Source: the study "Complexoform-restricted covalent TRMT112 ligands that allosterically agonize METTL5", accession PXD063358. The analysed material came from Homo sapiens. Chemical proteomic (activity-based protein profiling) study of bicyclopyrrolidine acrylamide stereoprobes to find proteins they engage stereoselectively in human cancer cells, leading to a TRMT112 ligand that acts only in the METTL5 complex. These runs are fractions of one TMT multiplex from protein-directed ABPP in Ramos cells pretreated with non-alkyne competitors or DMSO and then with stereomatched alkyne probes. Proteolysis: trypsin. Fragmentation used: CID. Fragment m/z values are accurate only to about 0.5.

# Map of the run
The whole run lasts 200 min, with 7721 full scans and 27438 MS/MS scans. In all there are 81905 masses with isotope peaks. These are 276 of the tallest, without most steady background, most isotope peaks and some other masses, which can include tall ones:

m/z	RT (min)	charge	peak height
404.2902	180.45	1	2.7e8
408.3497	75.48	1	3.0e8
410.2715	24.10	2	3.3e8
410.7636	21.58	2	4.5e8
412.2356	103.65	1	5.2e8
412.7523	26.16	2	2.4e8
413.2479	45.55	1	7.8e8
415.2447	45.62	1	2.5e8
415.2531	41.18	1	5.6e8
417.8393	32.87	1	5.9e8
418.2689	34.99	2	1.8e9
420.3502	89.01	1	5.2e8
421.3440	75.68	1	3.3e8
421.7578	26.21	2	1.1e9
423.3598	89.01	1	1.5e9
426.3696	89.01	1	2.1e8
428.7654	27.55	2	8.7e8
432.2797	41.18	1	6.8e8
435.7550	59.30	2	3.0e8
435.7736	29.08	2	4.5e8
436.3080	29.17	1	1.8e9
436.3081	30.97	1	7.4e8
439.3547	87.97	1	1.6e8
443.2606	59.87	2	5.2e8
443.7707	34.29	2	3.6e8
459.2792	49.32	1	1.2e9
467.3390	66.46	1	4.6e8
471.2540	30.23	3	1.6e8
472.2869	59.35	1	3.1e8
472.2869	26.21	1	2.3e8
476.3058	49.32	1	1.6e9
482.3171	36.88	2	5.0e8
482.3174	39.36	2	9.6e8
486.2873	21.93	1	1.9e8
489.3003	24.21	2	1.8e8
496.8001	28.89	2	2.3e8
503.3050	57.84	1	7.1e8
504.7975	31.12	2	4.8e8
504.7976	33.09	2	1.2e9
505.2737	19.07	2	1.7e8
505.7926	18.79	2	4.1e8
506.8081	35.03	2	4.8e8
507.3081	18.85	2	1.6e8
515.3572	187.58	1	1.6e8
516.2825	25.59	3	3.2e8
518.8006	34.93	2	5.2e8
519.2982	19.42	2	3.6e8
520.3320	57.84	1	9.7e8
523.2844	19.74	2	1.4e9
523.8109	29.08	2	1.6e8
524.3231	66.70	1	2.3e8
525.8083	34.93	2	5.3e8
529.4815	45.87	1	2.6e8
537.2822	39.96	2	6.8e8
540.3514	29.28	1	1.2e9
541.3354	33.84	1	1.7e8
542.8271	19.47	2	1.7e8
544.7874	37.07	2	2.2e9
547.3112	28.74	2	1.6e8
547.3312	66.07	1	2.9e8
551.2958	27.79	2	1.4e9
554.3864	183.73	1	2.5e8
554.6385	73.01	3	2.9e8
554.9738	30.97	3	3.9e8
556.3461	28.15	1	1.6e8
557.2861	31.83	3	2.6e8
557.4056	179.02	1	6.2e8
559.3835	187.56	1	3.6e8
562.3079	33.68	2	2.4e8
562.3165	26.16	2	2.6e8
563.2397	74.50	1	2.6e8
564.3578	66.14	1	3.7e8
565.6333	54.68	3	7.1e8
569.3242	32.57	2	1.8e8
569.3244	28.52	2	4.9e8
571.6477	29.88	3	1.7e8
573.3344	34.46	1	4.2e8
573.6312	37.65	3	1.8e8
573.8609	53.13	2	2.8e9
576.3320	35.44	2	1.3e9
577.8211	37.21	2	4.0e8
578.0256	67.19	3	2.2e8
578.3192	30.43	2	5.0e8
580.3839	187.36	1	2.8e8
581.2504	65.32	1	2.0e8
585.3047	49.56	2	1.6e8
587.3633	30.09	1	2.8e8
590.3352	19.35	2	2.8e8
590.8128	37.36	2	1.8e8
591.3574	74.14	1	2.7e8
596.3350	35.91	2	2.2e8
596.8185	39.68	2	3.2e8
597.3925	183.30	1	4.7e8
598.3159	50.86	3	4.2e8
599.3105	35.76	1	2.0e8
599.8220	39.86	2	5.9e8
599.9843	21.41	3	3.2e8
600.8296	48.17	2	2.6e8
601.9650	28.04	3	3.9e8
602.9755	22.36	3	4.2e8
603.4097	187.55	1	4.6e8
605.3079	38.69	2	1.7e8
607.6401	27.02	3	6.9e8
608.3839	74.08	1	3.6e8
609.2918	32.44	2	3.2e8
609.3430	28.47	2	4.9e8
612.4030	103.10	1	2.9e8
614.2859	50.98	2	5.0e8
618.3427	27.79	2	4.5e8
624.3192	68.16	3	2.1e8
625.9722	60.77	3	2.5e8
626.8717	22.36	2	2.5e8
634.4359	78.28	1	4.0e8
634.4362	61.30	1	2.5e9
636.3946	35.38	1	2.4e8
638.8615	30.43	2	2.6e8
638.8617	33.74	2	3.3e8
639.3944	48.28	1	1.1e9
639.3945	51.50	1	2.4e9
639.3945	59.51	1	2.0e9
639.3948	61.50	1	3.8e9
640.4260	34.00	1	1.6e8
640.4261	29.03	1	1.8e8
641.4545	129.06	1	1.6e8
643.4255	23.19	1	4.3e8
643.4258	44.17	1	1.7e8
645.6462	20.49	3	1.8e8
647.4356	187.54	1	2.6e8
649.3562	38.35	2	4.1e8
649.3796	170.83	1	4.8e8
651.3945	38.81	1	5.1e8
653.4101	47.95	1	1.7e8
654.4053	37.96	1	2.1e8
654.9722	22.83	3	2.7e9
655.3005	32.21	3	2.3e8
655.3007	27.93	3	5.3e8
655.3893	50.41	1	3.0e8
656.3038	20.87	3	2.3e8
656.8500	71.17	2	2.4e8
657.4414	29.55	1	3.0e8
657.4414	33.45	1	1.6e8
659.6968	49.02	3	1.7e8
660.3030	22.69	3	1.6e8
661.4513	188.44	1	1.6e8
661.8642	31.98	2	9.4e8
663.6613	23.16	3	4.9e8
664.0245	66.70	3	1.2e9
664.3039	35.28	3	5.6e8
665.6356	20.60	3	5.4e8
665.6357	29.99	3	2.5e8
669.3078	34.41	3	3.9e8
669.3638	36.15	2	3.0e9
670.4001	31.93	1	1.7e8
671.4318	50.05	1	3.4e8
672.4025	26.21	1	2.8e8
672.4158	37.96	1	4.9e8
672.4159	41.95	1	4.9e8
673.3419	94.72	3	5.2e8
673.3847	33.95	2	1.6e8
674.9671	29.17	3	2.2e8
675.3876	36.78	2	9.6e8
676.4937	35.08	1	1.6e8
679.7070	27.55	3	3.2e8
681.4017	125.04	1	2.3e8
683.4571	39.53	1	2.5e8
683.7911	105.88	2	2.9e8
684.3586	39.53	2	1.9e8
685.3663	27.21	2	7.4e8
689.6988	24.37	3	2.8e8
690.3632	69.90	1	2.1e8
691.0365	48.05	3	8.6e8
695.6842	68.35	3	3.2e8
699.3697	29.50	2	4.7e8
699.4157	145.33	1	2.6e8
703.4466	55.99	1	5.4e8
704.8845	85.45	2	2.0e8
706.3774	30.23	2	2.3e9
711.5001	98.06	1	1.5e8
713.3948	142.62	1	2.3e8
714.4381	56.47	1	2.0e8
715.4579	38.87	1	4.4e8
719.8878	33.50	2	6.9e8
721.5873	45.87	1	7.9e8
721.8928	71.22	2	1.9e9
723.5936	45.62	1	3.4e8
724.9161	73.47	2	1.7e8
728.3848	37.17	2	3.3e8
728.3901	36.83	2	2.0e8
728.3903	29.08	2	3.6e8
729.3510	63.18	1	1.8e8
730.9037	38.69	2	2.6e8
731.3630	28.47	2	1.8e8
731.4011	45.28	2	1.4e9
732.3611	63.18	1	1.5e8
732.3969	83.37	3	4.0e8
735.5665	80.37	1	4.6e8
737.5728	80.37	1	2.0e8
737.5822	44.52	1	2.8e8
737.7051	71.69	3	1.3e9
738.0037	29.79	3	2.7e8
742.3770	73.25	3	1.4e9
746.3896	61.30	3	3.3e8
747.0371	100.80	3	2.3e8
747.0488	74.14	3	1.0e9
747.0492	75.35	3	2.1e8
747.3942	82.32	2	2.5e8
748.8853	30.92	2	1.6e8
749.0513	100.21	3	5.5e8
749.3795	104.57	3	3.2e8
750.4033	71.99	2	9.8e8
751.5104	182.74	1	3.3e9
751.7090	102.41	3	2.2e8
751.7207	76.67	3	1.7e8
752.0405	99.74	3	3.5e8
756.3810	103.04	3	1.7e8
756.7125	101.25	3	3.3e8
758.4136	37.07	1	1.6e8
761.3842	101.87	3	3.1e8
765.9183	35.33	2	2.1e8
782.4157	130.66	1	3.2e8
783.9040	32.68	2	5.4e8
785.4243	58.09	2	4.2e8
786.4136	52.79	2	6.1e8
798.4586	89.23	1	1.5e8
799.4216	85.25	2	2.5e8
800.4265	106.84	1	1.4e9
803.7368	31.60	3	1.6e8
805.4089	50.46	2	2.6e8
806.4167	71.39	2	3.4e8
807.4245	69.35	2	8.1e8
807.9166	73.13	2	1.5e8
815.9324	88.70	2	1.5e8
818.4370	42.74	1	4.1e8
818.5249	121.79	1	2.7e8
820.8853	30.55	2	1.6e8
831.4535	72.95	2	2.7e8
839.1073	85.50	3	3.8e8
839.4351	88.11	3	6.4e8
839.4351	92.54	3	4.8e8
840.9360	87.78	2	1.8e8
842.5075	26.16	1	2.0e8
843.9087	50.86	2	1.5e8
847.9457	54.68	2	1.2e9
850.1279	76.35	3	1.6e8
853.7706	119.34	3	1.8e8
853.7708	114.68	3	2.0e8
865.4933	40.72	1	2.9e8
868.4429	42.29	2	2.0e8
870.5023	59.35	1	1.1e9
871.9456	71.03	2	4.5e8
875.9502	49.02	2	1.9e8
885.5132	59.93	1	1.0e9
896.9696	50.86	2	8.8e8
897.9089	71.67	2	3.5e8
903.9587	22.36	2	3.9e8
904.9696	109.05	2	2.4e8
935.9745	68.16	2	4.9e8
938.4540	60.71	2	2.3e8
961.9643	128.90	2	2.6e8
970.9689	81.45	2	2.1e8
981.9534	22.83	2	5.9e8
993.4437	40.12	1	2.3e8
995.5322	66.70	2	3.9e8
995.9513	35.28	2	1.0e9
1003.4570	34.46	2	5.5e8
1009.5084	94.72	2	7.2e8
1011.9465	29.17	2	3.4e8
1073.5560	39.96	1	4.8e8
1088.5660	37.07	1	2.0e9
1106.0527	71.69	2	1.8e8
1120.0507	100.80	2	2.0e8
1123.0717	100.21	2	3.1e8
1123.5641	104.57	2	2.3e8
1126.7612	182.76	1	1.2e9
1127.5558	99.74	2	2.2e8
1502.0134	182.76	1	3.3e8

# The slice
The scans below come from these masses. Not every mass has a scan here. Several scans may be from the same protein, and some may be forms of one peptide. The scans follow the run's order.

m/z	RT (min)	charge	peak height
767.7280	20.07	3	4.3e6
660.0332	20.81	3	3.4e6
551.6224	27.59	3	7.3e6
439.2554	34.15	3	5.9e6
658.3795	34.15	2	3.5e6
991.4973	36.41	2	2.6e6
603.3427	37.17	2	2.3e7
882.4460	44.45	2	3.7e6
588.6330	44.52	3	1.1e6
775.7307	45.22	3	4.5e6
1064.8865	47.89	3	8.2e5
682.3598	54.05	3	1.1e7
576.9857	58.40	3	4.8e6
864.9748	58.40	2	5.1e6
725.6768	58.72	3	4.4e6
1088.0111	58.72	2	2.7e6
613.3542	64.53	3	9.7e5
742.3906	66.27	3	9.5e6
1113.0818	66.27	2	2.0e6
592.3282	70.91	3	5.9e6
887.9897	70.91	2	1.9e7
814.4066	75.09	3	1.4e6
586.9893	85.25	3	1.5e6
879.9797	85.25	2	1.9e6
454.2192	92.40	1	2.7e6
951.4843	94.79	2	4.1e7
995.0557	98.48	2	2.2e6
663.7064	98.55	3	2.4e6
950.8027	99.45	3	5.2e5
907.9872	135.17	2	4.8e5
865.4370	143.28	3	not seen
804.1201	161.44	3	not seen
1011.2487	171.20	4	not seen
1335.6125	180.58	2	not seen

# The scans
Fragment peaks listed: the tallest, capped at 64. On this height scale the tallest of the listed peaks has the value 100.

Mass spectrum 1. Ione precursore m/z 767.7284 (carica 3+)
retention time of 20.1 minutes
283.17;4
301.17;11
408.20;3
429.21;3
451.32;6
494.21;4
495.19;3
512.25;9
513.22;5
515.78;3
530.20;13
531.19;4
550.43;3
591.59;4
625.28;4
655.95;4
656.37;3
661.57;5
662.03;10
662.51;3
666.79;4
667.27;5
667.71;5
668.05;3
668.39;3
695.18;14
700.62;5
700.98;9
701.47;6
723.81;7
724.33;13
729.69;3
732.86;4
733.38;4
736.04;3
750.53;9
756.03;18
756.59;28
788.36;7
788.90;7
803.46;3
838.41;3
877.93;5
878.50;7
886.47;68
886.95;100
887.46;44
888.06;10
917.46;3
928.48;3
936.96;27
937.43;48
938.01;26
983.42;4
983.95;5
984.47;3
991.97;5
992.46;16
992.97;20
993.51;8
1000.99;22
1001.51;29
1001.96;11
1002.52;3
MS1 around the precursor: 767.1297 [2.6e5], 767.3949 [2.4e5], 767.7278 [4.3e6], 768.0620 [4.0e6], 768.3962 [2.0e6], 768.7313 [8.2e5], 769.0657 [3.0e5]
Proposed sequence: NSVQTPVENSTNSQHQVK[+304.2071] (prob. 99%)
Source protein: Probable ATP-dependent RNA helicase DDX20 (DDX20, Q9UHI6)
Matched peaks: 886.95 [y13(2+)], 937.43 [y14(2+)], 1001.51 [y15(2+)], 530.20 [b5], 301.17 [b3], 512.25 [b5-18], 700.98 [y16(3+)], 788.36 [y11(2+)], 451.32 [y1], 531.19 [b5 M+1], 283.17 [b3-18], 429.21 [b4], 550.43 [y2]

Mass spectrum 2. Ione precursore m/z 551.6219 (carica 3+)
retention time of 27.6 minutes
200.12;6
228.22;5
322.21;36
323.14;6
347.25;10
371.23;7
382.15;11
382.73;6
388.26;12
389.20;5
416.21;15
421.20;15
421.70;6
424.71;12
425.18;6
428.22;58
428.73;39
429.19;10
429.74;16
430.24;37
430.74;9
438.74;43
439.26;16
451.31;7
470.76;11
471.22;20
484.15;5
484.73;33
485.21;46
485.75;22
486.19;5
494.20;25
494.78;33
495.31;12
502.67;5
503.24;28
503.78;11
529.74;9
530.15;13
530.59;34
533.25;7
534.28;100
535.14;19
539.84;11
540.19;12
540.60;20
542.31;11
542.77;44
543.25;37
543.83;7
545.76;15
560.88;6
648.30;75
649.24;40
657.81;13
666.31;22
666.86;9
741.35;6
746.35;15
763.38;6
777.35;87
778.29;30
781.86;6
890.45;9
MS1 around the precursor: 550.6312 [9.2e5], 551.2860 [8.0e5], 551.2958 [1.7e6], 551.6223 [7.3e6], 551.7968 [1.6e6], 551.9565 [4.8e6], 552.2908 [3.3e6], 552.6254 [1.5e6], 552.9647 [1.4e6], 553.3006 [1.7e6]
Proposed sequence: TK[+304.2071]DNLENPDFR (prob. 98%)
Source protein: 1-phosphatidylinositol 4,5-bisphosphate phosphodiesterase gamma-2 (PLCG2, P16885)
Matched peaks: 534.28 [y4], 777.35 [y6], 648.30 [y5], 438.74 [b5(2+)], 649.24 [y5 M+1], 322.21 [y2], 778.29 [y6 M+1], 666.31 [b9(2+)], 535.14 [y4 M+1], 746.35 [b4-17], 545.76 [precursor-18(3+)], 382.15 [b4(2+)], 503.78 [b6(2+)], 890.45 [y7], 763.38 [b4], 502.67 [y8(2+)]

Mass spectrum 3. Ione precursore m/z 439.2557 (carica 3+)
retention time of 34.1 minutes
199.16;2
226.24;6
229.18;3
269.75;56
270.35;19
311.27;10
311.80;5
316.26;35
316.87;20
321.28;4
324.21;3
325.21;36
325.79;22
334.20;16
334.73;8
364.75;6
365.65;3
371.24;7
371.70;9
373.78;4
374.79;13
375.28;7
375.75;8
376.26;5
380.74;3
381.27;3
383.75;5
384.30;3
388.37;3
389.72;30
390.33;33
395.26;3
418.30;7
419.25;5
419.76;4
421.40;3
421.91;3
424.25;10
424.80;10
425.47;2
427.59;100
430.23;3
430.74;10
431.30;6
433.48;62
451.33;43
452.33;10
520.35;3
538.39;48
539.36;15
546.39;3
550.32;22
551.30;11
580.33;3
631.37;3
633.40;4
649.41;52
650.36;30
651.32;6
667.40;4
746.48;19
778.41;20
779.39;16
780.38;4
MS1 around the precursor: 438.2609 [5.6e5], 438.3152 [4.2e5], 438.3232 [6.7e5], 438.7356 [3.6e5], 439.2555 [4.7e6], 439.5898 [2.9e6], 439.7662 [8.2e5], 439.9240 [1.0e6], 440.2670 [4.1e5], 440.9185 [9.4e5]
Proposed sequence: DAHLLVESK[+304.2071] (prob. 95%)
Source protein: Leucine-rich PPR motif-containing protein, mitochondrial (LRPPRC, P42704)
Matched peaks: 269.75 [y2(2+)], 649.41 [b6], 538.39 [y2], 451.33 [y1], 325.21 [b6(2+)], 316.26 [b6-18(2+)], 389.72 [b7(2+)], 550.32 [b5], 778.41 [b7], 334.20 [y3(2+)], 539.36 [y2 M+1], 374.79 [y4-18(2+)], 452.33 [y1 M+1], 424.25 [b8-18(2+)], 383.75 [y4(2+)], 667.40 [y3], 631.37 [b6-18], 324.21 [b3], 520.35 [y2-18]

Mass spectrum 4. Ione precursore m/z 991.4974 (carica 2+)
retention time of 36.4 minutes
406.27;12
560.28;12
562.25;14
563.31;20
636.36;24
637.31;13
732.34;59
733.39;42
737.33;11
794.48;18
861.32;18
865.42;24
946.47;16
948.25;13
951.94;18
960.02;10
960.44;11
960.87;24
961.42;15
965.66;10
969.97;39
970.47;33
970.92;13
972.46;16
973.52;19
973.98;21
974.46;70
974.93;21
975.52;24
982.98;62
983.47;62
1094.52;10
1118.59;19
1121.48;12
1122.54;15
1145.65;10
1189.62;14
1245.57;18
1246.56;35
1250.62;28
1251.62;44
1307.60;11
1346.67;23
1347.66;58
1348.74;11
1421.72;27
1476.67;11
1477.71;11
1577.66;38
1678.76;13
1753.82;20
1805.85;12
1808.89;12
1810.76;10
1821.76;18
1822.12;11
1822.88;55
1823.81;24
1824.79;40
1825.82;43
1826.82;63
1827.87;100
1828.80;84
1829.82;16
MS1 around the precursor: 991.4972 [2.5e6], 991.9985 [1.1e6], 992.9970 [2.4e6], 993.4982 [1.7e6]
Proposed sequence: [+304.2071]-TTETGAQQEGIGGLC[+57.0215]R (prob. 99%)
Source protein: Linker for activation of T-cells family member 2 (LAT2, Q9GZY6)
Matched peaks: 982.98 [precursor-18(2+)], 983.47 [precursor-17(2+)], 732.34 [y7], 1250.62 [b9], 636.36 [b3], 865.42 [b6], 1346.67 [y13], 794.48 [b5], 1245.57 [y12], 861.32 [y8], 972.46 [y9-17], 562.25 [y5], 637.31 [b3 M+1], 406.27 [b1], 1121.48 [b8], 737.33 [b4], 1307.60 [b10], 1477.71 [b12]

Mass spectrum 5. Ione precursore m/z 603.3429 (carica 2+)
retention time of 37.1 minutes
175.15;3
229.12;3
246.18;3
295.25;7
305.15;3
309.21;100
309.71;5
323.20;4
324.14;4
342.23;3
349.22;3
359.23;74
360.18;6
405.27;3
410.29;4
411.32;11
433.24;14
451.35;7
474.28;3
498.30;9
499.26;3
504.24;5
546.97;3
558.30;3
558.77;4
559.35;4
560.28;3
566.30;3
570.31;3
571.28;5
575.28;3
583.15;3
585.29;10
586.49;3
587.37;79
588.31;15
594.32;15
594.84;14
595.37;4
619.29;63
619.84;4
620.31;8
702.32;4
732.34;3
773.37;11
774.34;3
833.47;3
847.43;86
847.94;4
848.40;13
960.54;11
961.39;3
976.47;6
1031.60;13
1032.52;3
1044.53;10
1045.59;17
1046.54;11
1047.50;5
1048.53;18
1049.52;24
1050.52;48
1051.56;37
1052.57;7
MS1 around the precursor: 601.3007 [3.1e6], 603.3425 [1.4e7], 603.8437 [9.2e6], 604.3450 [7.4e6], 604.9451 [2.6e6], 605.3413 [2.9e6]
Proposed sequence: [+304.2071]-QADLDLAR (prob. 99%)
Source protein: Sterol regulatory element-binding protein 2 (SREBF2, Q12772) (or a close relative)
Matched peaks: 847.43 [b5], 587.37 [y5], 359.23 [y3], 619.29 [b3], 594.32 [precursor-18(2+)], 588.31 [y5 M+1], 433.24 [b1], 1031.60 [b7], 960.54 [b6], 773.37 [y7], 360.18 [y3 M+1], 504.24 [b2], 702.32 [y6], 774.34 [y7 M+1], 342.23 [y3-17], 405.27 [a1], 961.39 [b6 M+1], 175.15 [y1], 474.28 [y4], 229.12 [y2-17], 246.18 [y2], 732.34 [b4], 1032.52 [b7 M+1], 570.31 [y5-17]

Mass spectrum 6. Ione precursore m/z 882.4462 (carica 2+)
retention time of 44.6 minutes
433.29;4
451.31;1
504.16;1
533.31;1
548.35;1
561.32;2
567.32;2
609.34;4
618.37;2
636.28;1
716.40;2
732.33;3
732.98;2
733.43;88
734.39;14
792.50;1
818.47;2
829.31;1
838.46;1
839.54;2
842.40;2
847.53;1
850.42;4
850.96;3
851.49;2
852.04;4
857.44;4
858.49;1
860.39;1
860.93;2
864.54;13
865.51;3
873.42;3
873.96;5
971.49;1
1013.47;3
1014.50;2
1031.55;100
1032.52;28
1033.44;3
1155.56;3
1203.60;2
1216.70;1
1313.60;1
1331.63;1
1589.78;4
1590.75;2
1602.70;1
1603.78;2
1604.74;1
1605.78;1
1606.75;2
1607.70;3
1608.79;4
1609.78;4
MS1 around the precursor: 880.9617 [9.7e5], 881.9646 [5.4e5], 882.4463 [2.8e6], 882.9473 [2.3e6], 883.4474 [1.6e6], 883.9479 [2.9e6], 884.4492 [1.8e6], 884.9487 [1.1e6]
Proposed sequence: [+304.2071]-QQGDPPVEFATDR (prob. 99%)
Source protein: 1-phosphatidylinositol 4,5-bisphosphate phosphodiesterase gamma-2 (PLCG2, P16885)
Matched peaks: 1031.55 [y9], 733.43 [b4], 1032.52 [y9 M+1], 734.39 [b4 M+1], 1589.78 [b12], 609.34 [y5], 433.29 [b1], 873.42 [precursor-18(2+)], 1013.47 [y9-18], 1155.56 [b8], 716.40 [b4-17], 1590.75 [b12 M+1]

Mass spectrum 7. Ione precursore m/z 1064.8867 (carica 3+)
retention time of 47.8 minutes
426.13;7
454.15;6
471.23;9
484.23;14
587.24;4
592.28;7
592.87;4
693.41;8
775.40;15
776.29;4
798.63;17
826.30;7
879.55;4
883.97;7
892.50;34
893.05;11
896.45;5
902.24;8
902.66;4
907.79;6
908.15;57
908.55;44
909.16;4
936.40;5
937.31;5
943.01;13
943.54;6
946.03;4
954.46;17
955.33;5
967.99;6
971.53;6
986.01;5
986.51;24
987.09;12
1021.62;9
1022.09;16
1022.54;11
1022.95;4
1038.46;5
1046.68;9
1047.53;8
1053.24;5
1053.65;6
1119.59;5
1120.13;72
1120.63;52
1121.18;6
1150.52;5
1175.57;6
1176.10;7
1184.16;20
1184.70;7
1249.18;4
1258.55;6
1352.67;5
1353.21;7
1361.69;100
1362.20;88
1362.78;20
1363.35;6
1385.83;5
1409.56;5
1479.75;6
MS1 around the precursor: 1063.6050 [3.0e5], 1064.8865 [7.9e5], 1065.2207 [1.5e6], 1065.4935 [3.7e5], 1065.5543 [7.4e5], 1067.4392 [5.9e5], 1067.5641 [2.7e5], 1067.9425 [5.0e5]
Proposed sequence: AGDNIPEEQPVASTPTTVSDGENK[+304.2071]K[+304.2071] (prob. 90%)
Source protein: Thioredoxin-related transmembrane protein 2 (TMX2, Q9Y320)
Matched peaks: 1361.69 [y20(2+)], 1120.13 [y16(2+)], 908.15 [y20(3+)], 892.50 [y11(2+)], 986.51 [y13(2+)], 1184.16 [y17(2+)], 954.46 [b9], 1022.09 [y14(2+)], 943.01 [y12(2+)], 471.23 [b5], 693.41 [y7(2+)], 826.30 [b8], 454.15 [b5-17], 1150.52 [b11], 1385.83 [y7], 955.33 [b9 M+1], 936.40 [b9-18]

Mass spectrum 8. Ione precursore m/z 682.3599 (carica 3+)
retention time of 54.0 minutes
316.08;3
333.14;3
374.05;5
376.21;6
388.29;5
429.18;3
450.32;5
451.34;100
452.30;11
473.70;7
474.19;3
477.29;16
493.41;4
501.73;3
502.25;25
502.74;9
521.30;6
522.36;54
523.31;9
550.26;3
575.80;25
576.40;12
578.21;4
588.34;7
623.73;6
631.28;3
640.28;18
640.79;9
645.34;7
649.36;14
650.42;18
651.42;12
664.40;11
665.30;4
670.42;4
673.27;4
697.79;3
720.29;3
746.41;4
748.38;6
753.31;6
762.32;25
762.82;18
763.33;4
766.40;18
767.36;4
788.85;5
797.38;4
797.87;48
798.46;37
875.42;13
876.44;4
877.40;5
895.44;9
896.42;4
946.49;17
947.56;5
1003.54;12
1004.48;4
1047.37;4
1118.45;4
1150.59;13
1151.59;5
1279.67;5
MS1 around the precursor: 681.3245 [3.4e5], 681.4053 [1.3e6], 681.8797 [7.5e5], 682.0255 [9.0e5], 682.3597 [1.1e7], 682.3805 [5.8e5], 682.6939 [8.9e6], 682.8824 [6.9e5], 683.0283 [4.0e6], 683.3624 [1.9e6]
Proposed sequence: [+304.2071]-ATPATEAGFEDEAK[+304.2071] (prob. 99%)
Source protein: Sterol regulatory element-binding protein 2 (SREBF2, Q12772)
Matched peaks: 451.34 [y1], 522.36 [y2], 797.87 [b13(2+)], 575.80 [b9(2+)], 762.32 [b12(2+)], 502.25 [b8(2+)], 766.40 [y4], 650.42 [y9(2+)], 640.28 [b10(2+)], 946.49 [b7], 477.29 [b2], 1150.59 [b9], 875.42 [b6], 651.42 [y3], 1003.54 [b8], 452.30 [y1 M+1], 523.31 [y2 M+1], 895.44 [y5], 473.70 [b7(2+)], 645.34 [b4], 748.38 [y4-18], 753.31 [b12-18(2+)], 376.21 [b1], 1279.67 [b10], 788.85 [b13-18(2+)], 1151.59 [b9 M+1], 947.56 [b7 M+1], 877.40 [y5-18], 746.41 [b5], 896.42 [y5 M+1], 1004.48 [b8 M+1], 767.36 [y4 M+1], 876.44 [b6 M+1], 550.26 [y7(2+)], 631.28 [b10-18(2+)], 697.79 [b11(2+)]

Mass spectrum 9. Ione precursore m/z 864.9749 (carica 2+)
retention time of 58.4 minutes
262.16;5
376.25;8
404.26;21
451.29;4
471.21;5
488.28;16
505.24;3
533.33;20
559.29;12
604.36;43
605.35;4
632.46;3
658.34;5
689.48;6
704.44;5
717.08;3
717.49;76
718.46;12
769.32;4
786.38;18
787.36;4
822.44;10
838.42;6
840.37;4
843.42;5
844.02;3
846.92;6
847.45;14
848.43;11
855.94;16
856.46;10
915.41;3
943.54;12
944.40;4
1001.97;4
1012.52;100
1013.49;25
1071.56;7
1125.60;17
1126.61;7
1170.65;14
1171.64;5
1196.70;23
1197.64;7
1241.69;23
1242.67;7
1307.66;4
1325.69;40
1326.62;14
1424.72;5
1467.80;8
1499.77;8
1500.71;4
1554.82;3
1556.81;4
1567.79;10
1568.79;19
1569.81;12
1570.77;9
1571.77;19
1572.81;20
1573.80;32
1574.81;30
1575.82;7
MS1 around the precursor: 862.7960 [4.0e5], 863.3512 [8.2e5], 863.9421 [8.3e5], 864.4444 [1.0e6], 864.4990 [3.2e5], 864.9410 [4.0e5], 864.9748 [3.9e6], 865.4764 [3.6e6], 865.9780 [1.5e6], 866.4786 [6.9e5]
Proposed sequence: [+304.2071]-VEALPEQVAPESR (prob. 99%)
Source protein: Nucleus accumbens-associated protein 1 (NACC1, Q96RE7)
Matched peaks: 1012.52 [y9], 717.49 [b4], 604.36 [b3], 1325.69 [y12], 1013.49 [y9 M+1], 1196.70 [y11], 1241.69 [b9], 404.26 [b1], 533.33 [b2], 786.38 [y7], 1125.60 [y10], 855.94 [precursor-18(2+)], 488.28 [y4], 1326.62 [y12 M+1], 1170.65 [b8], 559.29 [y5], 718.46 [b4 M+1], 943.54 [b6], 1467.80 [b11], 376.25 [a1], 1197.64 [y11 M+1], 1071.56 [b7], 1126.61 [y10 M+1], 1242.67 [b9 M+1], 689.48 [a4], 471.21 [y4-17], 1171.64 [b8 M+1], 262.16 [y2], 658.34 [y6], 1307.66 [y12-18], 605.35 [b3 M+1], 944.40 [b6 M+1], 769.32 [y7-17], 787.36 [y7 M+1], 1554.82 [b12], 915.41 [y8], 505.24 [a2]

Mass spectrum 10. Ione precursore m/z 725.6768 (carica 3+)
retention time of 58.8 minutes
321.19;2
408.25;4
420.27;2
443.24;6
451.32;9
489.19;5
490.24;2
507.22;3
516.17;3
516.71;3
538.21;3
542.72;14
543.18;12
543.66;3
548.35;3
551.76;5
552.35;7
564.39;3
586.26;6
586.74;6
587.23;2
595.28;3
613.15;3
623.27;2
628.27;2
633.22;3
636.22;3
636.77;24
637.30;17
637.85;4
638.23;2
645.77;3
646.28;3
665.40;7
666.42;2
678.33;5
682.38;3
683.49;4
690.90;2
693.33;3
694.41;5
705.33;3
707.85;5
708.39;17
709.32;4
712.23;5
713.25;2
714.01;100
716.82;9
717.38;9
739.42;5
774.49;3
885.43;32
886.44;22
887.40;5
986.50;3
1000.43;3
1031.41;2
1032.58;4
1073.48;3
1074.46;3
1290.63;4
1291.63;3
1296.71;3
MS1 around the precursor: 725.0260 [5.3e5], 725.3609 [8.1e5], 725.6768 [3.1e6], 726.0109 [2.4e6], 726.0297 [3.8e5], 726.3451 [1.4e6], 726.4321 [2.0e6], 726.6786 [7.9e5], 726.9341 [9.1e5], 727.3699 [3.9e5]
Proposed sequence: [+304.2071]-SM[+15.9949]DEFTASTPADLGEAGR (prob. 90%)
Source protein: Wings apart-like protein homolog (WAPL, Q7Z5K2)
Matched peaks: 885.43 [y9], 636.77 [b9-18(2+)], 886.44 [y9 M+1], 717.38 [y7], 443.24 [y9(2+)], 489.19 [y5], 1290.63 [b9], 986.50 [y10], 1291.63 [b9 M+1], 1073.48 [y11], 1031.41 [b6], 623.27 [y13(2+)], 490.24 [y5 M+1]

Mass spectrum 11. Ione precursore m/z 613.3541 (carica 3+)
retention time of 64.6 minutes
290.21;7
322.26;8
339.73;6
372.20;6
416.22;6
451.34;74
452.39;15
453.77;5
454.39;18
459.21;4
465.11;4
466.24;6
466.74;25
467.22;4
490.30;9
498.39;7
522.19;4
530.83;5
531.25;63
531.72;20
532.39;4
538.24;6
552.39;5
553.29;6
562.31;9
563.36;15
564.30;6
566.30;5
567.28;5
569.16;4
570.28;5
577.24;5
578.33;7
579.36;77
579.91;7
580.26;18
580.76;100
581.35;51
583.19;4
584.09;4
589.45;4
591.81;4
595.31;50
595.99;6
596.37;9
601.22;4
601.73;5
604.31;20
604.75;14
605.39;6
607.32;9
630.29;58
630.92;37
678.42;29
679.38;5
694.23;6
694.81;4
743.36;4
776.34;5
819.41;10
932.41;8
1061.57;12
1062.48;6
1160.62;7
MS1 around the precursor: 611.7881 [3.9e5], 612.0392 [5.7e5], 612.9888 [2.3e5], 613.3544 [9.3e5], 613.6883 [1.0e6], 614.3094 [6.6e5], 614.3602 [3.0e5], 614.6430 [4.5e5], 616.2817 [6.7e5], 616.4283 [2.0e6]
Proposed sequence: [+304.2071]-GDVENIEVVQK[+304.2071] (prob. 99%)
Source protein: Leucine-rich PPR motif-containing protein, mitochondrial (LRPPRC, P42704)
Matched peaks: 580.76 [b8(2+)], 579.36 [y2], 451.34 [y1], 531.25 [b7(2+)], 630.29 [b9(2+)], 678.42 [y3], 466.74 [b6(2+)], 452.39 [y1 M+1], 1061.57 [b7], 819.41 [b5], 607.32 [precursor-18(3+)], 562.31 [y2-17], 932.41 [b6], 1160.62 [b8], 290.21 [y2(2+)], 1062.48 [b7 M+1], 339.73 [y3(2+)], 453.77 [y5(2+)], 679.38 [y3 M+1], 459.21 [b2-18]

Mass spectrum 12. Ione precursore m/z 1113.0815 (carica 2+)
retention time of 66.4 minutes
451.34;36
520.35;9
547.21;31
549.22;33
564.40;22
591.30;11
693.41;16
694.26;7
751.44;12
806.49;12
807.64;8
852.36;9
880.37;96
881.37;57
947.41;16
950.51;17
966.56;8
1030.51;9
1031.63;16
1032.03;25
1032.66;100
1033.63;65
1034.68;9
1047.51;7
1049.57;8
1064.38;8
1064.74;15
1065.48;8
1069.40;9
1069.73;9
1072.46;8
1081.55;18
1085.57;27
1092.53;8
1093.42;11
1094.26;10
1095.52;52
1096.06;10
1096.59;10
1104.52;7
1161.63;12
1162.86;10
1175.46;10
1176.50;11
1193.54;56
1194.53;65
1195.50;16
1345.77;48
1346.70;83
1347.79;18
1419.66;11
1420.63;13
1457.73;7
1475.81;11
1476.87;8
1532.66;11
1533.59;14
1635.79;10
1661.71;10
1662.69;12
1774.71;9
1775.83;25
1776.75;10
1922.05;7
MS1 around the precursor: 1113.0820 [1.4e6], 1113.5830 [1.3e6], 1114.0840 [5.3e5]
Proposed sequence: [+304.2071]-SQAC[+57.0215]EPSEPEIEIK[+304.2071] (prob. 99%)
Source protein: DNA (cytosine-5)-methyltransferase 1 (DNMT1, P26358)
Matched peaks: 1032.66 [y6], 880.37 [b5], 1033.63 [y6 M+1], 881.37 [b5 M+1], 1193.54 [b8], 1345.77 [y9], 451.34 [y1], 564.40 [y2], 693.41 [y3], 806.49 [y4], 1662.69 [b12 M+1], 1161.63 [y7], 751.44 [b4], 591.30 [b3], 1176.50 [b8-17], 1419.66 [b10], 1532.66 [b11], 1175.46 [b8-18], 1661.71 [b12], 1774.71 [b13], 852.36 [a5], 520.35 [b2], 1064.38 [b7], 694.26 [y3 M+1], 1047.51 [b7-17], 1457.73 [y10-17]

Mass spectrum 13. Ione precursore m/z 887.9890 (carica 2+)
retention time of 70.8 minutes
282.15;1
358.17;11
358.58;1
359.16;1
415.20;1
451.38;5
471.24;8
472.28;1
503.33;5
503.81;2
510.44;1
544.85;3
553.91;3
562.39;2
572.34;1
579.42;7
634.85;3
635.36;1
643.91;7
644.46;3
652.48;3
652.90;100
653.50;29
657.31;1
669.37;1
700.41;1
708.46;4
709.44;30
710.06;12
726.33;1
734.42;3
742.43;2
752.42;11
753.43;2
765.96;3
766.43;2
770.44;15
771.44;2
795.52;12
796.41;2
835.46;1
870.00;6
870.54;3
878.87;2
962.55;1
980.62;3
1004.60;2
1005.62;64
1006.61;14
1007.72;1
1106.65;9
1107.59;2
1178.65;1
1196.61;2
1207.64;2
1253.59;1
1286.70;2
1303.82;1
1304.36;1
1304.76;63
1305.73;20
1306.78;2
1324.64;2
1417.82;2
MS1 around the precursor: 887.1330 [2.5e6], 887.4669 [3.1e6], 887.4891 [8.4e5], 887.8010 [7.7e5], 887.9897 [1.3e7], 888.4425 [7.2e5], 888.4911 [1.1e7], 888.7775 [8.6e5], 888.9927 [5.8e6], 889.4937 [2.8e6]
Proposed sequence: DEILPTTPISEQK[+304.2071] (prob. 99%)
Source protein: Small ribosomal subunit protein uS3 (RPS3, P23396)
Matched peaks: 652.90 [y9(2+)], 1005.62 [y6], 1304.76 [y9], 709.44 [y10(2+)], 1305.73 [y9 M+1], 770.44 [b7], 1006.61 [y6 M+1], 795.52 [y4], 358.17 [b3], 752.42 [b7-18], 1106.65 [y7], 471.24 [b4], 643.91 [y9-18(2+)], 579.42 [y2], 503.33 [y6(2+)], 451.38 [y1], 708.46 [y3], 544.85 [y7-18(2+)], 553.91 [y7(2+)], 765.96 [y11(2+)], 980.62 [b9], 771.44 [b7 M+1], 1107.59 [y7 M+1], 1207.64 [y8], 1196.61 [b11], 1324.64 [b12], 753.43 [b7-18 M+1], 796.41 [y4 M+1], 472.28 [b4 M+1], 669.37 [b6]

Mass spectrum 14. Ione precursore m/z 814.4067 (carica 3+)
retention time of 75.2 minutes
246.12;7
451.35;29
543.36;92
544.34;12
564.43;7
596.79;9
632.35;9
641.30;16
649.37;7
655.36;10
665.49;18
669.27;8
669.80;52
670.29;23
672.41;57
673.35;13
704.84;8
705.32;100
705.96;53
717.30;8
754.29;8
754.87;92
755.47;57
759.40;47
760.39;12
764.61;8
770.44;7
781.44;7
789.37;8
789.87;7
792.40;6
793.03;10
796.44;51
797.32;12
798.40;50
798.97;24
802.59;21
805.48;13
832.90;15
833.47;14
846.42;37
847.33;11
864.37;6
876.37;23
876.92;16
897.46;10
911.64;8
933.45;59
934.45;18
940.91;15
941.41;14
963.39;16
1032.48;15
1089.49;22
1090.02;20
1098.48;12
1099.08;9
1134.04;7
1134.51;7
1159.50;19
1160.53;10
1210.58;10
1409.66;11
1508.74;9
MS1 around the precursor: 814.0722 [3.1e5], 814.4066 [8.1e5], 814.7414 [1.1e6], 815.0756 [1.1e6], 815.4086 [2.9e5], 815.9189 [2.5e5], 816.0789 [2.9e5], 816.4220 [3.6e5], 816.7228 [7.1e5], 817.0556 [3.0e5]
Proposed sequence: [+304.2071]-QLGDFDTEAGAVSSSEPTVAR (prob. 99%)
Source protein: Uncharacterized protein C15orf39 (C15orf39, Q6ZRI6)
Matched peaks: 705.32 [b11(2+)], 543.36 [y5], 754.87 [b12(2+)], 933.45 [y9], 672.41 [y6], 669.80 [b10(2+)], 798.40 [b13(2+)], 759.40 [y7], 846.42 [y8], 876.37 [b15-18(2+)], 1089.49 [b19-18(2+)], 934.45 [y9 M+1], 963.39 [b6-17], 641.30 [b9(2+)], 940.91 [b16-18(2+)], 1032.48 [y10], 832.90 [b14-18(2+)], 673.35 [y6 M+1], 760.39 [y7 M+1], 1098.48 [b19(2+)], 544.34 [y5 M+1], 1409.66 [b11], 847.33 [y8 M+1], 1210.58 [b8], 655.36 [y6-17], 1508.74 [b12], 789.37 [y16(2+) or b13-18(2+)], 246.12 [y2], 1134.51 [b20(2+)]

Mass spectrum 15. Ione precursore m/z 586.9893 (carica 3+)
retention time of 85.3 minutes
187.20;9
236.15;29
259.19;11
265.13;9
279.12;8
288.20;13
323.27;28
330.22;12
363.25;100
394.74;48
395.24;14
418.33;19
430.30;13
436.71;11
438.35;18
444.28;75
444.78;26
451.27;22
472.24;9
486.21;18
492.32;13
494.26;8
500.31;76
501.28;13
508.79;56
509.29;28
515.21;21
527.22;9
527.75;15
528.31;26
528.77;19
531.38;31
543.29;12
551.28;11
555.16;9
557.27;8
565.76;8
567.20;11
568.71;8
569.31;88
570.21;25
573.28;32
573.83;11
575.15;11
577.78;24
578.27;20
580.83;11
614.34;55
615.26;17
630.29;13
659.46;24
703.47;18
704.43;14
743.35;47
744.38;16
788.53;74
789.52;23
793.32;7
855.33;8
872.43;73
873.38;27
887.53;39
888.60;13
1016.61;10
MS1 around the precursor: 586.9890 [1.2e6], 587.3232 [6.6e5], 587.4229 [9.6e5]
Proposed sequence: [+304.2071]-IIQEVEENPDLR (prob. 99%)
Source protein: Major centromere autoantigen B (CENPB, P07199)
Matched peaks: 500.31 [y4], 444.28 [b5(2+)], 788.53 [b4], 872.43 [y7], 508.79 [b6(2+)], 614.34 [y5], 394.74 [b4(2+)], 743.35 [y6], 887.53 [b5], 573.28 [b7(2+)], 531.38 [b2], 873.38 [y7 M+1], 659.46 [b3], 789.52 [b4 M+1], 418.33 [b1], 486.21 [y8(2+)], 615.26 [y5 M+1], 744.38 [y6 M+1], 288.20 [y2], 501.28 [y4 M+1], 630.29 [b8(2+)], 888.60 [b5 M+1], 436.71 [y7(2+)], 1016.61 [b6], 793.32 [b11(2+)]

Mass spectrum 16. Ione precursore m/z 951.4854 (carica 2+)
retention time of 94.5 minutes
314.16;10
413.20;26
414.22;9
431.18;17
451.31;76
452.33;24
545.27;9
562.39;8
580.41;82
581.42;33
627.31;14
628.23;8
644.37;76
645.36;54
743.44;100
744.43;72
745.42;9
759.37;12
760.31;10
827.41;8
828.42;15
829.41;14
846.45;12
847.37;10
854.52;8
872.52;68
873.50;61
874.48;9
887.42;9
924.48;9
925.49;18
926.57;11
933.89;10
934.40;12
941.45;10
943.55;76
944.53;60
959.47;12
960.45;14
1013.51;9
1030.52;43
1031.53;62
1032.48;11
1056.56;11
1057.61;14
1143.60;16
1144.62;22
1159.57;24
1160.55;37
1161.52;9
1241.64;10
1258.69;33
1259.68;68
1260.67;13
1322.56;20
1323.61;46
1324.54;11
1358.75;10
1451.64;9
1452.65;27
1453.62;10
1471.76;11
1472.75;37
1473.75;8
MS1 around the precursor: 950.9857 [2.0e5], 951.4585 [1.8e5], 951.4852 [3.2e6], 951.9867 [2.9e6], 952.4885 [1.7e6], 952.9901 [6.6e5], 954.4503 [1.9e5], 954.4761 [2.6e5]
Proposed sequence: [+42.0106]-STTVNVDSLAEYEK[+304.2071] (prob. 99%)
Source protein: 1-phosphatidylinositol 4,5-bisphosphate phosphodiesterase gamma-2 (PLCG2, P16885)
Matched peaks: 743.44 [y3], 580.41 [y2], 943.55 [y5], 644.37 [b6], 451.31 [y1], 872.52 [y4], 1030.52 [b10], 1258.69 [y8], 581.42 [y2 M+1], 413.20 [b4-18], 452.33 [y1 M+1], 1159.57 [b11], 1322.56 [b12], 925.49 [y5-18], 431.18 [b4], 1143.60 [y7], 828.42 [b8-18], 627.31 [b6-17], 846.45 [b8], 959.47 [b9], 759.37 [b7], 926.57 [y5-18 M+1], 1056.56 [y6], 1471.76 [y10], 1241.64 [y8-17], 314.16 [b3-18], 941.45 [b9-18], 545.27 [b5], 1451.64 [b13], 414.22 [b4-18 M+1], 1013.51 [b10-17], 854.52 [y4-18], 827.41 [y12-18(2+)], 562.39 [y2-18]

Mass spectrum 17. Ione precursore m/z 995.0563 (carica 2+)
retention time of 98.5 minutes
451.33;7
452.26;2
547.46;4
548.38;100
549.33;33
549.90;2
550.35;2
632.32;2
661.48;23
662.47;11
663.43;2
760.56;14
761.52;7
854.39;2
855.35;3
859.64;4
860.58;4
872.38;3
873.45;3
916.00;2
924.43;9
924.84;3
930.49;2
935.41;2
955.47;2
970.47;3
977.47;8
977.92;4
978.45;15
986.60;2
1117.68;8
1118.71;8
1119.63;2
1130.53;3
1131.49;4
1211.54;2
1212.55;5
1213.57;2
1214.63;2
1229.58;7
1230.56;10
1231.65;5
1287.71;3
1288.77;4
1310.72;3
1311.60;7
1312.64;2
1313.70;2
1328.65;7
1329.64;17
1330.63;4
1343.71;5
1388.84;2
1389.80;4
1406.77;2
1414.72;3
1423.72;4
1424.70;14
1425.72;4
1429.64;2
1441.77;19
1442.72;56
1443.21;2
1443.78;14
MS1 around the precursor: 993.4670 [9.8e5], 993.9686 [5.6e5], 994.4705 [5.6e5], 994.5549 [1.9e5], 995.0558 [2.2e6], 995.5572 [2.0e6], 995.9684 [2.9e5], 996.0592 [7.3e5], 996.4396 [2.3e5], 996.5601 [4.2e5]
Proposed sequence: VEGTDVTGIEEVVIPK[+304.2071] (prob. 99%)
Source protein: Small ribosomal subunit protein mS39 (PTCD3, Q96EY7)
Matched peaks: 548.38 [y2], 549.33 [y2 M+1], 661.48 [y3], 1441.77 [b14], 760.56 [y4], 1424.70 [b14-17], 662.47 [y3 M+1], 1117.68 [y7], 451.33 [y1], 761.52 [y4 M+1], 1328.65 [b13], 1229.58 [b12], 1425.72 [b14-17 M+1], 1423.72 [b14-18], 859.64 [y5], 872.38 [b9], 1310.72 [b13-18], 1130.53 [b11], 1287.71 [y9], 452.26 [y1 M+1], 1211.54 [b12-18], 854.39 [b9-18], 1388.84 [y10]

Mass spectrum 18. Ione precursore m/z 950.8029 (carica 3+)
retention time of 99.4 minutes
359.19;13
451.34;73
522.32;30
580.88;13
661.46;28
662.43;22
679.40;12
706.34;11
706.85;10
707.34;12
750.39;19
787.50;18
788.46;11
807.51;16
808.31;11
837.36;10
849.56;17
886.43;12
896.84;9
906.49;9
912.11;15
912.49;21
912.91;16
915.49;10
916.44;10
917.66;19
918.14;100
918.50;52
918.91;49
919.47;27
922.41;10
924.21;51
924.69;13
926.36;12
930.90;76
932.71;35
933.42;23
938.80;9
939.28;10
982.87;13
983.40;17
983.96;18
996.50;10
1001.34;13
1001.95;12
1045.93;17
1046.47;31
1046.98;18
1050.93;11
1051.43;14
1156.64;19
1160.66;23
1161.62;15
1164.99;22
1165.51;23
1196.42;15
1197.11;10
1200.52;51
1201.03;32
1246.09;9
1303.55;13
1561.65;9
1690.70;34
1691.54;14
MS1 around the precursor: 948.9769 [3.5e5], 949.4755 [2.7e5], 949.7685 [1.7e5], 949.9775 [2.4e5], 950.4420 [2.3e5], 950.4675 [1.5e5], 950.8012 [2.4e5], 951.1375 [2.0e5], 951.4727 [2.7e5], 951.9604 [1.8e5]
Proposed sequence: [+304.2071]-NM[+15.9949]IENSM[+15.9949]FEEEPDVVDLAK[+304.2071] (prob. 99%)
Source protein: Leucyl-cystinyl aminopeptidase (LNPEP, Q9UIQ6)
Matched peaks: 451.34 [y1], 1200.52 [b18(2+)], 1690.70 [b11], 522.32 [y2], 1160.66 [y8], 1165.51 [b17(2+)], 912.49 [y13-18(2+)], 750.39 [y4], 849.56 [y5], 1161.62 [y8 M+1], 1691.54 [b11 M+1], 1051.43 [b15(2+)], 1303.55 [b8], 1001.34 [b14(2+)], 580.88 [y8(2+)], 679.40 [b3], 922.41 [b5], 1561.65 [b10]

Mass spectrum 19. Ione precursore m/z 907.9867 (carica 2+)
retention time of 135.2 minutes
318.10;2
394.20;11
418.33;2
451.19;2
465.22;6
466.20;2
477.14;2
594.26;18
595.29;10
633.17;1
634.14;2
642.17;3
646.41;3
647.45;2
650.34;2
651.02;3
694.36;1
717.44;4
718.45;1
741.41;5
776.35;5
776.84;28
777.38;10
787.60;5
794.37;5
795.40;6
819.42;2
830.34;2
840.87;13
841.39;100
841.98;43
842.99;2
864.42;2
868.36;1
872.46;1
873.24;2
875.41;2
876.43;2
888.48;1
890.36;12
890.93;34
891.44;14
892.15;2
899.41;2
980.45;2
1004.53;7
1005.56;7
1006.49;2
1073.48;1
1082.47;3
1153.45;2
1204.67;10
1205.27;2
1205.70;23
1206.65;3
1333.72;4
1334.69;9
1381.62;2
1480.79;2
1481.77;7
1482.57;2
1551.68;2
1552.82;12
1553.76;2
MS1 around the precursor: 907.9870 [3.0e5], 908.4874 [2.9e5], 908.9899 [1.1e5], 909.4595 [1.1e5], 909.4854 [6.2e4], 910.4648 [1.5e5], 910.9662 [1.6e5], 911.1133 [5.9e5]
Proposed sequence: no peptide assigned

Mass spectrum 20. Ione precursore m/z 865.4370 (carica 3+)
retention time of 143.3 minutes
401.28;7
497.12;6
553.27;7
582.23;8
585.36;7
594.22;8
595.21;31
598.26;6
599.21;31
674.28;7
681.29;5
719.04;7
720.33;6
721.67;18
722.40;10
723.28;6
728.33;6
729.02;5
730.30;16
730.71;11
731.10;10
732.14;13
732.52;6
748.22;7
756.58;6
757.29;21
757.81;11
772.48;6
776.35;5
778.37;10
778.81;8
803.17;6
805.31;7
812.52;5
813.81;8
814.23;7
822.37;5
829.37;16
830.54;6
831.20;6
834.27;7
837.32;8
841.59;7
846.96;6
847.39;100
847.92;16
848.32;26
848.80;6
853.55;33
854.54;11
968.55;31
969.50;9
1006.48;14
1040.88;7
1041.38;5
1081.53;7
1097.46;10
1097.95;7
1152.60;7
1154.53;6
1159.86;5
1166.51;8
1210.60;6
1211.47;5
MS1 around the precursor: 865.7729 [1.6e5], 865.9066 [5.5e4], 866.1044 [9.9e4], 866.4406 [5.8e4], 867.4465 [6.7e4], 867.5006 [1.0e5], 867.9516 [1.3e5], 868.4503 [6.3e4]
Proposed sequence: [+304.2071]-GEASEDLC[+57.0215]EM[+15.9949]ALDPELLLLR (prob. 90%)
Source protein: Cell cycle and apoptosis regulator protein 2 (CCAR2, Q8N163)
Matched peaks: 853.55 [y7], 968.55 [y8], 757.29 [b11(2+)], 721.67 [b10(2+)], 1006.48 [b7], 854.54 [y7 M+1], 1097.46 [b17(2+)], 778.37 [b5], 969.50 [y8 M+1], 813.81 [b12(2+)], 1166.51 [b8], 401.28 [y3], 1152.60 [y10], 1210.60 [b19(2+)], 756.58 [y6]

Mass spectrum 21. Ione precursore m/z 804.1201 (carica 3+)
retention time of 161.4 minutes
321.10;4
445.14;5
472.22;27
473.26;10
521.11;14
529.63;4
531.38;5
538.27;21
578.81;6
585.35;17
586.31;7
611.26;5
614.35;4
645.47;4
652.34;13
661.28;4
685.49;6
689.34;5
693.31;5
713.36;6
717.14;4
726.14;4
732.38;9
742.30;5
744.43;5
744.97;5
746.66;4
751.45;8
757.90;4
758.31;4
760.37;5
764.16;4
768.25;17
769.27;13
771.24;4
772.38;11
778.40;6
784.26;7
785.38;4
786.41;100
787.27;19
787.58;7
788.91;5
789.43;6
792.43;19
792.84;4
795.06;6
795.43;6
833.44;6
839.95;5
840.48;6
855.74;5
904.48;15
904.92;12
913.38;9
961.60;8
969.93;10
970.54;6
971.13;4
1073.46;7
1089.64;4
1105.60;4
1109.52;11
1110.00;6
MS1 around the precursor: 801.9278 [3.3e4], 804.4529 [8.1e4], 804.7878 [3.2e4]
Proposed sequence: [+304.2071]-LLPVFAQTFQQTM[+15.9949]LPSIR (prob. 90%)
Source protein: E3 ubiquitin-protein ligase HECTD1 (HECTD1, Q9ULT8)
Matched peaks: 472.22 [y4], 585.35 [y5], 904.48 [b13-18(2+)], 652.34 [b9-18(2+)], 1109.52 [b17-18(2+)], 473.26 [y4 M+1], 969.93 [b14(2+)], 732.38 [y6], 913.38 [b13(2+)], 586.31 [y5 M+1], 833.44 [y7], 789.43 [b11(2+)], 531.38 [b2], 839.95 [b12(2+)], 1089.64 [y9]

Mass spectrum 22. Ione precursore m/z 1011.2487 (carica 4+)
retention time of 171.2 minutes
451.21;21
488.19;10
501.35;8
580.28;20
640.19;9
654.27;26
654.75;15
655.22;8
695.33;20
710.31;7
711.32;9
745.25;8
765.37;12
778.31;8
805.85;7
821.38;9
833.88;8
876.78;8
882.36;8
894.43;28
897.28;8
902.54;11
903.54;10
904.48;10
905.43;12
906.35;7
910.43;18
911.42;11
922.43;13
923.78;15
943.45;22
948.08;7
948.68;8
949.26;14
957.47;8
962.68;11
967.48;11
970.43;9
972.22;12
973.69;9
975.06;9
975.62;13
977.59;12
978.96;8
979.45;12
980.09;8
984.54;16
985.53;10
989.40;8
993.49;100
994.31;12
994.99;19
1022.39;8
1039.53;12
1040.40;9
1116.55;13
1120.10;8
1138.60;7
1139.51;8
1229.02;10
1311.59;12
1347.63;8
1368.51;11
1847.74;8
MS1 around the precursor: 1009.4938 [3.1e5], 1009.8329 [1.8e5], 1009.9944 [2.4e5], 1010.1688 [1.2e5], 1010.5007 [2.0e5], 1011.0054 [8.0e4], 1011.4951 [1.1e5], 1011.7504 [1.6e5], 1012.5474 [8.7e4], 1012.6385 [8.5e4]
Proposed sequence: [+304.2071]-QM[+15.9949]GQEIGNELDEQNEIIDDLANLVENTDEK[+304.2071] selected as M+1 (prob. 85%)
Source protein: Syntaxin-8 (STX8, Q9UNK0)
Matched peaks: 894.43 [b5], 654.27 [b9(2+)], 451.21 [y1], 580.28 [y2 or b2], 695.33 [y3], 994.99 [y15-17(2+) or y15-18(2+)], 910.43 [y5], 1311.59 [y20(2+)], 1039.53 [y6], 765.37 [b4], 979.45 [a6], 911.42 [y5 M+1], 1040.40 [y6 M+1], 778.31 [y4-18], 1347.63 [y9-18], 989.40 [b6-18], 1022.39 [y6-17], 1138.60 [y7]

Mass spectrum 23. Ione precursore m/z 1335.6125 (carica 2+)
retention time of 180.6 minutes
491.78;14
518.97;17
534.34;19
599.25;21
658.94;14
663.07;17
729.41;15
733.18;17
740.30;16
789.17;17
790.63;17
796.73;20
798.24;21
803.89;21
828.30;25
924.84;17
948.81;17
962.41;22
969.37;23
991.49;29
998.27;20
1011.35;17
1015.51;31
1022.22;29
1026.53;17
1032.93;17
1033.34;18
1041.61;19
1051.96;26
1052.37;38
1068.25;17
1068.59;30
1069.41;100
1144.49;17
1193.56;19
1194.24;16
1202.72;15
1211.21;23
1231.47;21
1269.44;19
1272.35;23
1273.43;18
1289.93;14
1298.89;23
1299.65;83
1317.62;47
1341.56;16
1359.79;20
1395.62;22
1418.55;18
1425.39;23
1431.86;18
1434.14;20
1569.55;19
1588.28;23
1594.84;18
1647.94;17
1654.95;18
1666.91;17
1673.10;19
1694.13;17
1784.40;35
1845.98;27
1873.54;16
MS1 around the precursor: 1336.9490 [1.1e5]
Proposed sequence: unassigned

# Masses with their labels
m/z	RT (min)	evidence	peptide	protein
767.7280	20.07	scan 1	NSVQTPVENSTNSQHQVK[+304.2071]	DDX20
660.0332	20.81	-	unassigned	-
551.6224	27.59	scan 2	TK[+304.2071]DNLENPDFR	PLCG2
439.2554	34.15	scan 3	DAHLLVESK[+304.2071]	LRPPRC
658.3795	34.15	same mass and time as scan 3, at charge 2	DAHLLVESK[+304.2071]	LRPPRC
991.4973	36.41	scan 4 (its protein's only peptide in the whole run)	[+304.2071]-TTETGAQQEGIGGLC[+57.0215]R	LAT2 (rests on one peptide)
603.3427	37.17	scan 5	[+304.2071]-QADLDLAR	SREBF2 (or a close relative)
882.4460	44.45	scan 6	[+304.2071]-QQGDPPVEFATDR	PLCG2
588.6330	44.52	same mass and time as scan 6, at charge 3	[+304.2071]-QQGDPPVEFATDR	PLCG2
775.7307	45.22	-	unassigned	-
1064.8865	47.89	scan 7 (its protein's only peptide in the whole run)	AGDNIPEEQPVASTPTTVSDGENK[+304.2071]K[+304.2071]	TMX2 (rests on one peptide)
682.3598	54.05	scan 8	[+304.2071]-ATPATEAGFEDEAK[+304.2071]	SREBF2
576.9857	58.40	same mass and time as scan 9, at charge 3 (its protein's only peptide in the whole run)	[+304.2071]-VEALPEQVAPESR	NACC1 (rests on one peptide)
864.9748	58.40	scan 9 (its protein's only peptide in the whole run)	[+304.2071]-VEALPEQVAPESR	NACC1 (rests on one peptide)
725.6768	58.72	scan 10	[+304.2071]-SM[+15.9949]DEFTASTPADLGEAGR	WAPL
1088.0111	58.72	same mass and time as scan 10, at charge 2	[+304.2071]-SM[+15.9949]DEFTASTPADLGEAGR	WAPL
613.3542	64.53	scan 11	[+304.2071]-GDVENIEVVQK[+304.2071]	LRPPRC
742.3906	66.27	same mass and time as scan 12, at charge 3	[+304.2071]-SQAC[+57.0215]EPSEPEIEIK[+304.2071]	DNMT1
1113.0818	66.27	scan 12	[+304.2071]-SQAC[+57.0215]EPSEPEIEIK[+304.2071]	DNMT1
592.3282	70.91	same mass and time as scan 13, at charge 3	DEILPTTPISEQK[+304.2071]	RPS3
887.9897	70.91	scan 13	DEILPTTPISEQK[+304.2071]	RPS3
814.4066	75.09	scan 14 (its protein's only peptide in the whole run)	[+304.2071]-QLGDFDTEAGAVSSSEPTVAR	C15orf39 (rests on one peptide)
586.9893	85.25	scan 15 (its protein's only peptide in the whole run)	[+304.2071]-IIQEVEENPDLR	CENPB (rests on one peptide)
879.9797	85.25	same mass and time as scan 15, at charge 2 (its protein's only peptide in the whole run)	[+304.2071]-IIQEVEENPDLR	CENPB (rests on one peptide)
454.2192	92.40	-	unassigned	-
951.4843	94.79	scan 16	[+42.0106]-STTVNVDSLAEYEK[+304.2071]	PLCG2
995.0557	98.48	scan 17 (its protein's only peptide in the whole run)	VEGTDVTGIEEVVIPK[+304.2071]	PTCD3 (rests on one peptide)
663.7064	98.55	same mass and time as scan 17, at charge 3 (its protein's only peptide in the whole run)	VEGTDVTGIEEVVIPK[+304.2071]	PTCD3 (rests on one peptide)
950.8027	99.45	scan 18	[+304.2071]-NM[+15.9949]IENSM[+15.9949]FEEEPDVVDLAK[+304.2071]	LNPEP
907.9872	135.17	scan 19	unassigned	-
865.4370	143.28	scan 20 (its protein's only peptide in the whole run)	[+304.2071]-GEASEDLC[+57.0215]EM[+15.9949]ALDPELLLLR	CCAR2 (rests on one peptide)
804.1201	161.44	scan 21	[+304.2071]-LLPVFAQTFQQTM[+15.9949]LPSIR	HECTD1
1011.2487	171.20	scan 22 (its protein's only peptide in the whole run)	[+304.2071]-QM[+15.9949]GQEIGNELDEQNEIIDDLANLVENTDEK[+304.2071] selected as M+1	STX8 (rests on one peptide)
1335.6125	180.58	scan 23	unassigned	-

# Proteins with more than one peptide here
- Scans 2, 6 and 16: 3 peptides of 1-phosphatidylinositol 4,5-bisphosphate phosphodiesterase gamma-2 (PLCG2, P16885). These scans cover residues 2-15, 880-892 and 943-953 of its 1265 residues.
- Scans 3 and 11: 2 peptides of Leucine-rich PPR motif-containing protein, mitochondrial (LRPPRC, P42704). These scans cover residues 641-649 and 1153-1163 of its 1394 residues.
- Scans 5 and 8: 2 peptides of Sterol regulatory element-binding protein 2 (SREBF2, Q12772). These scans cover residues 580-587 and 647-660 of its 1141 residues. 1 of the peptides could also come from a close relative.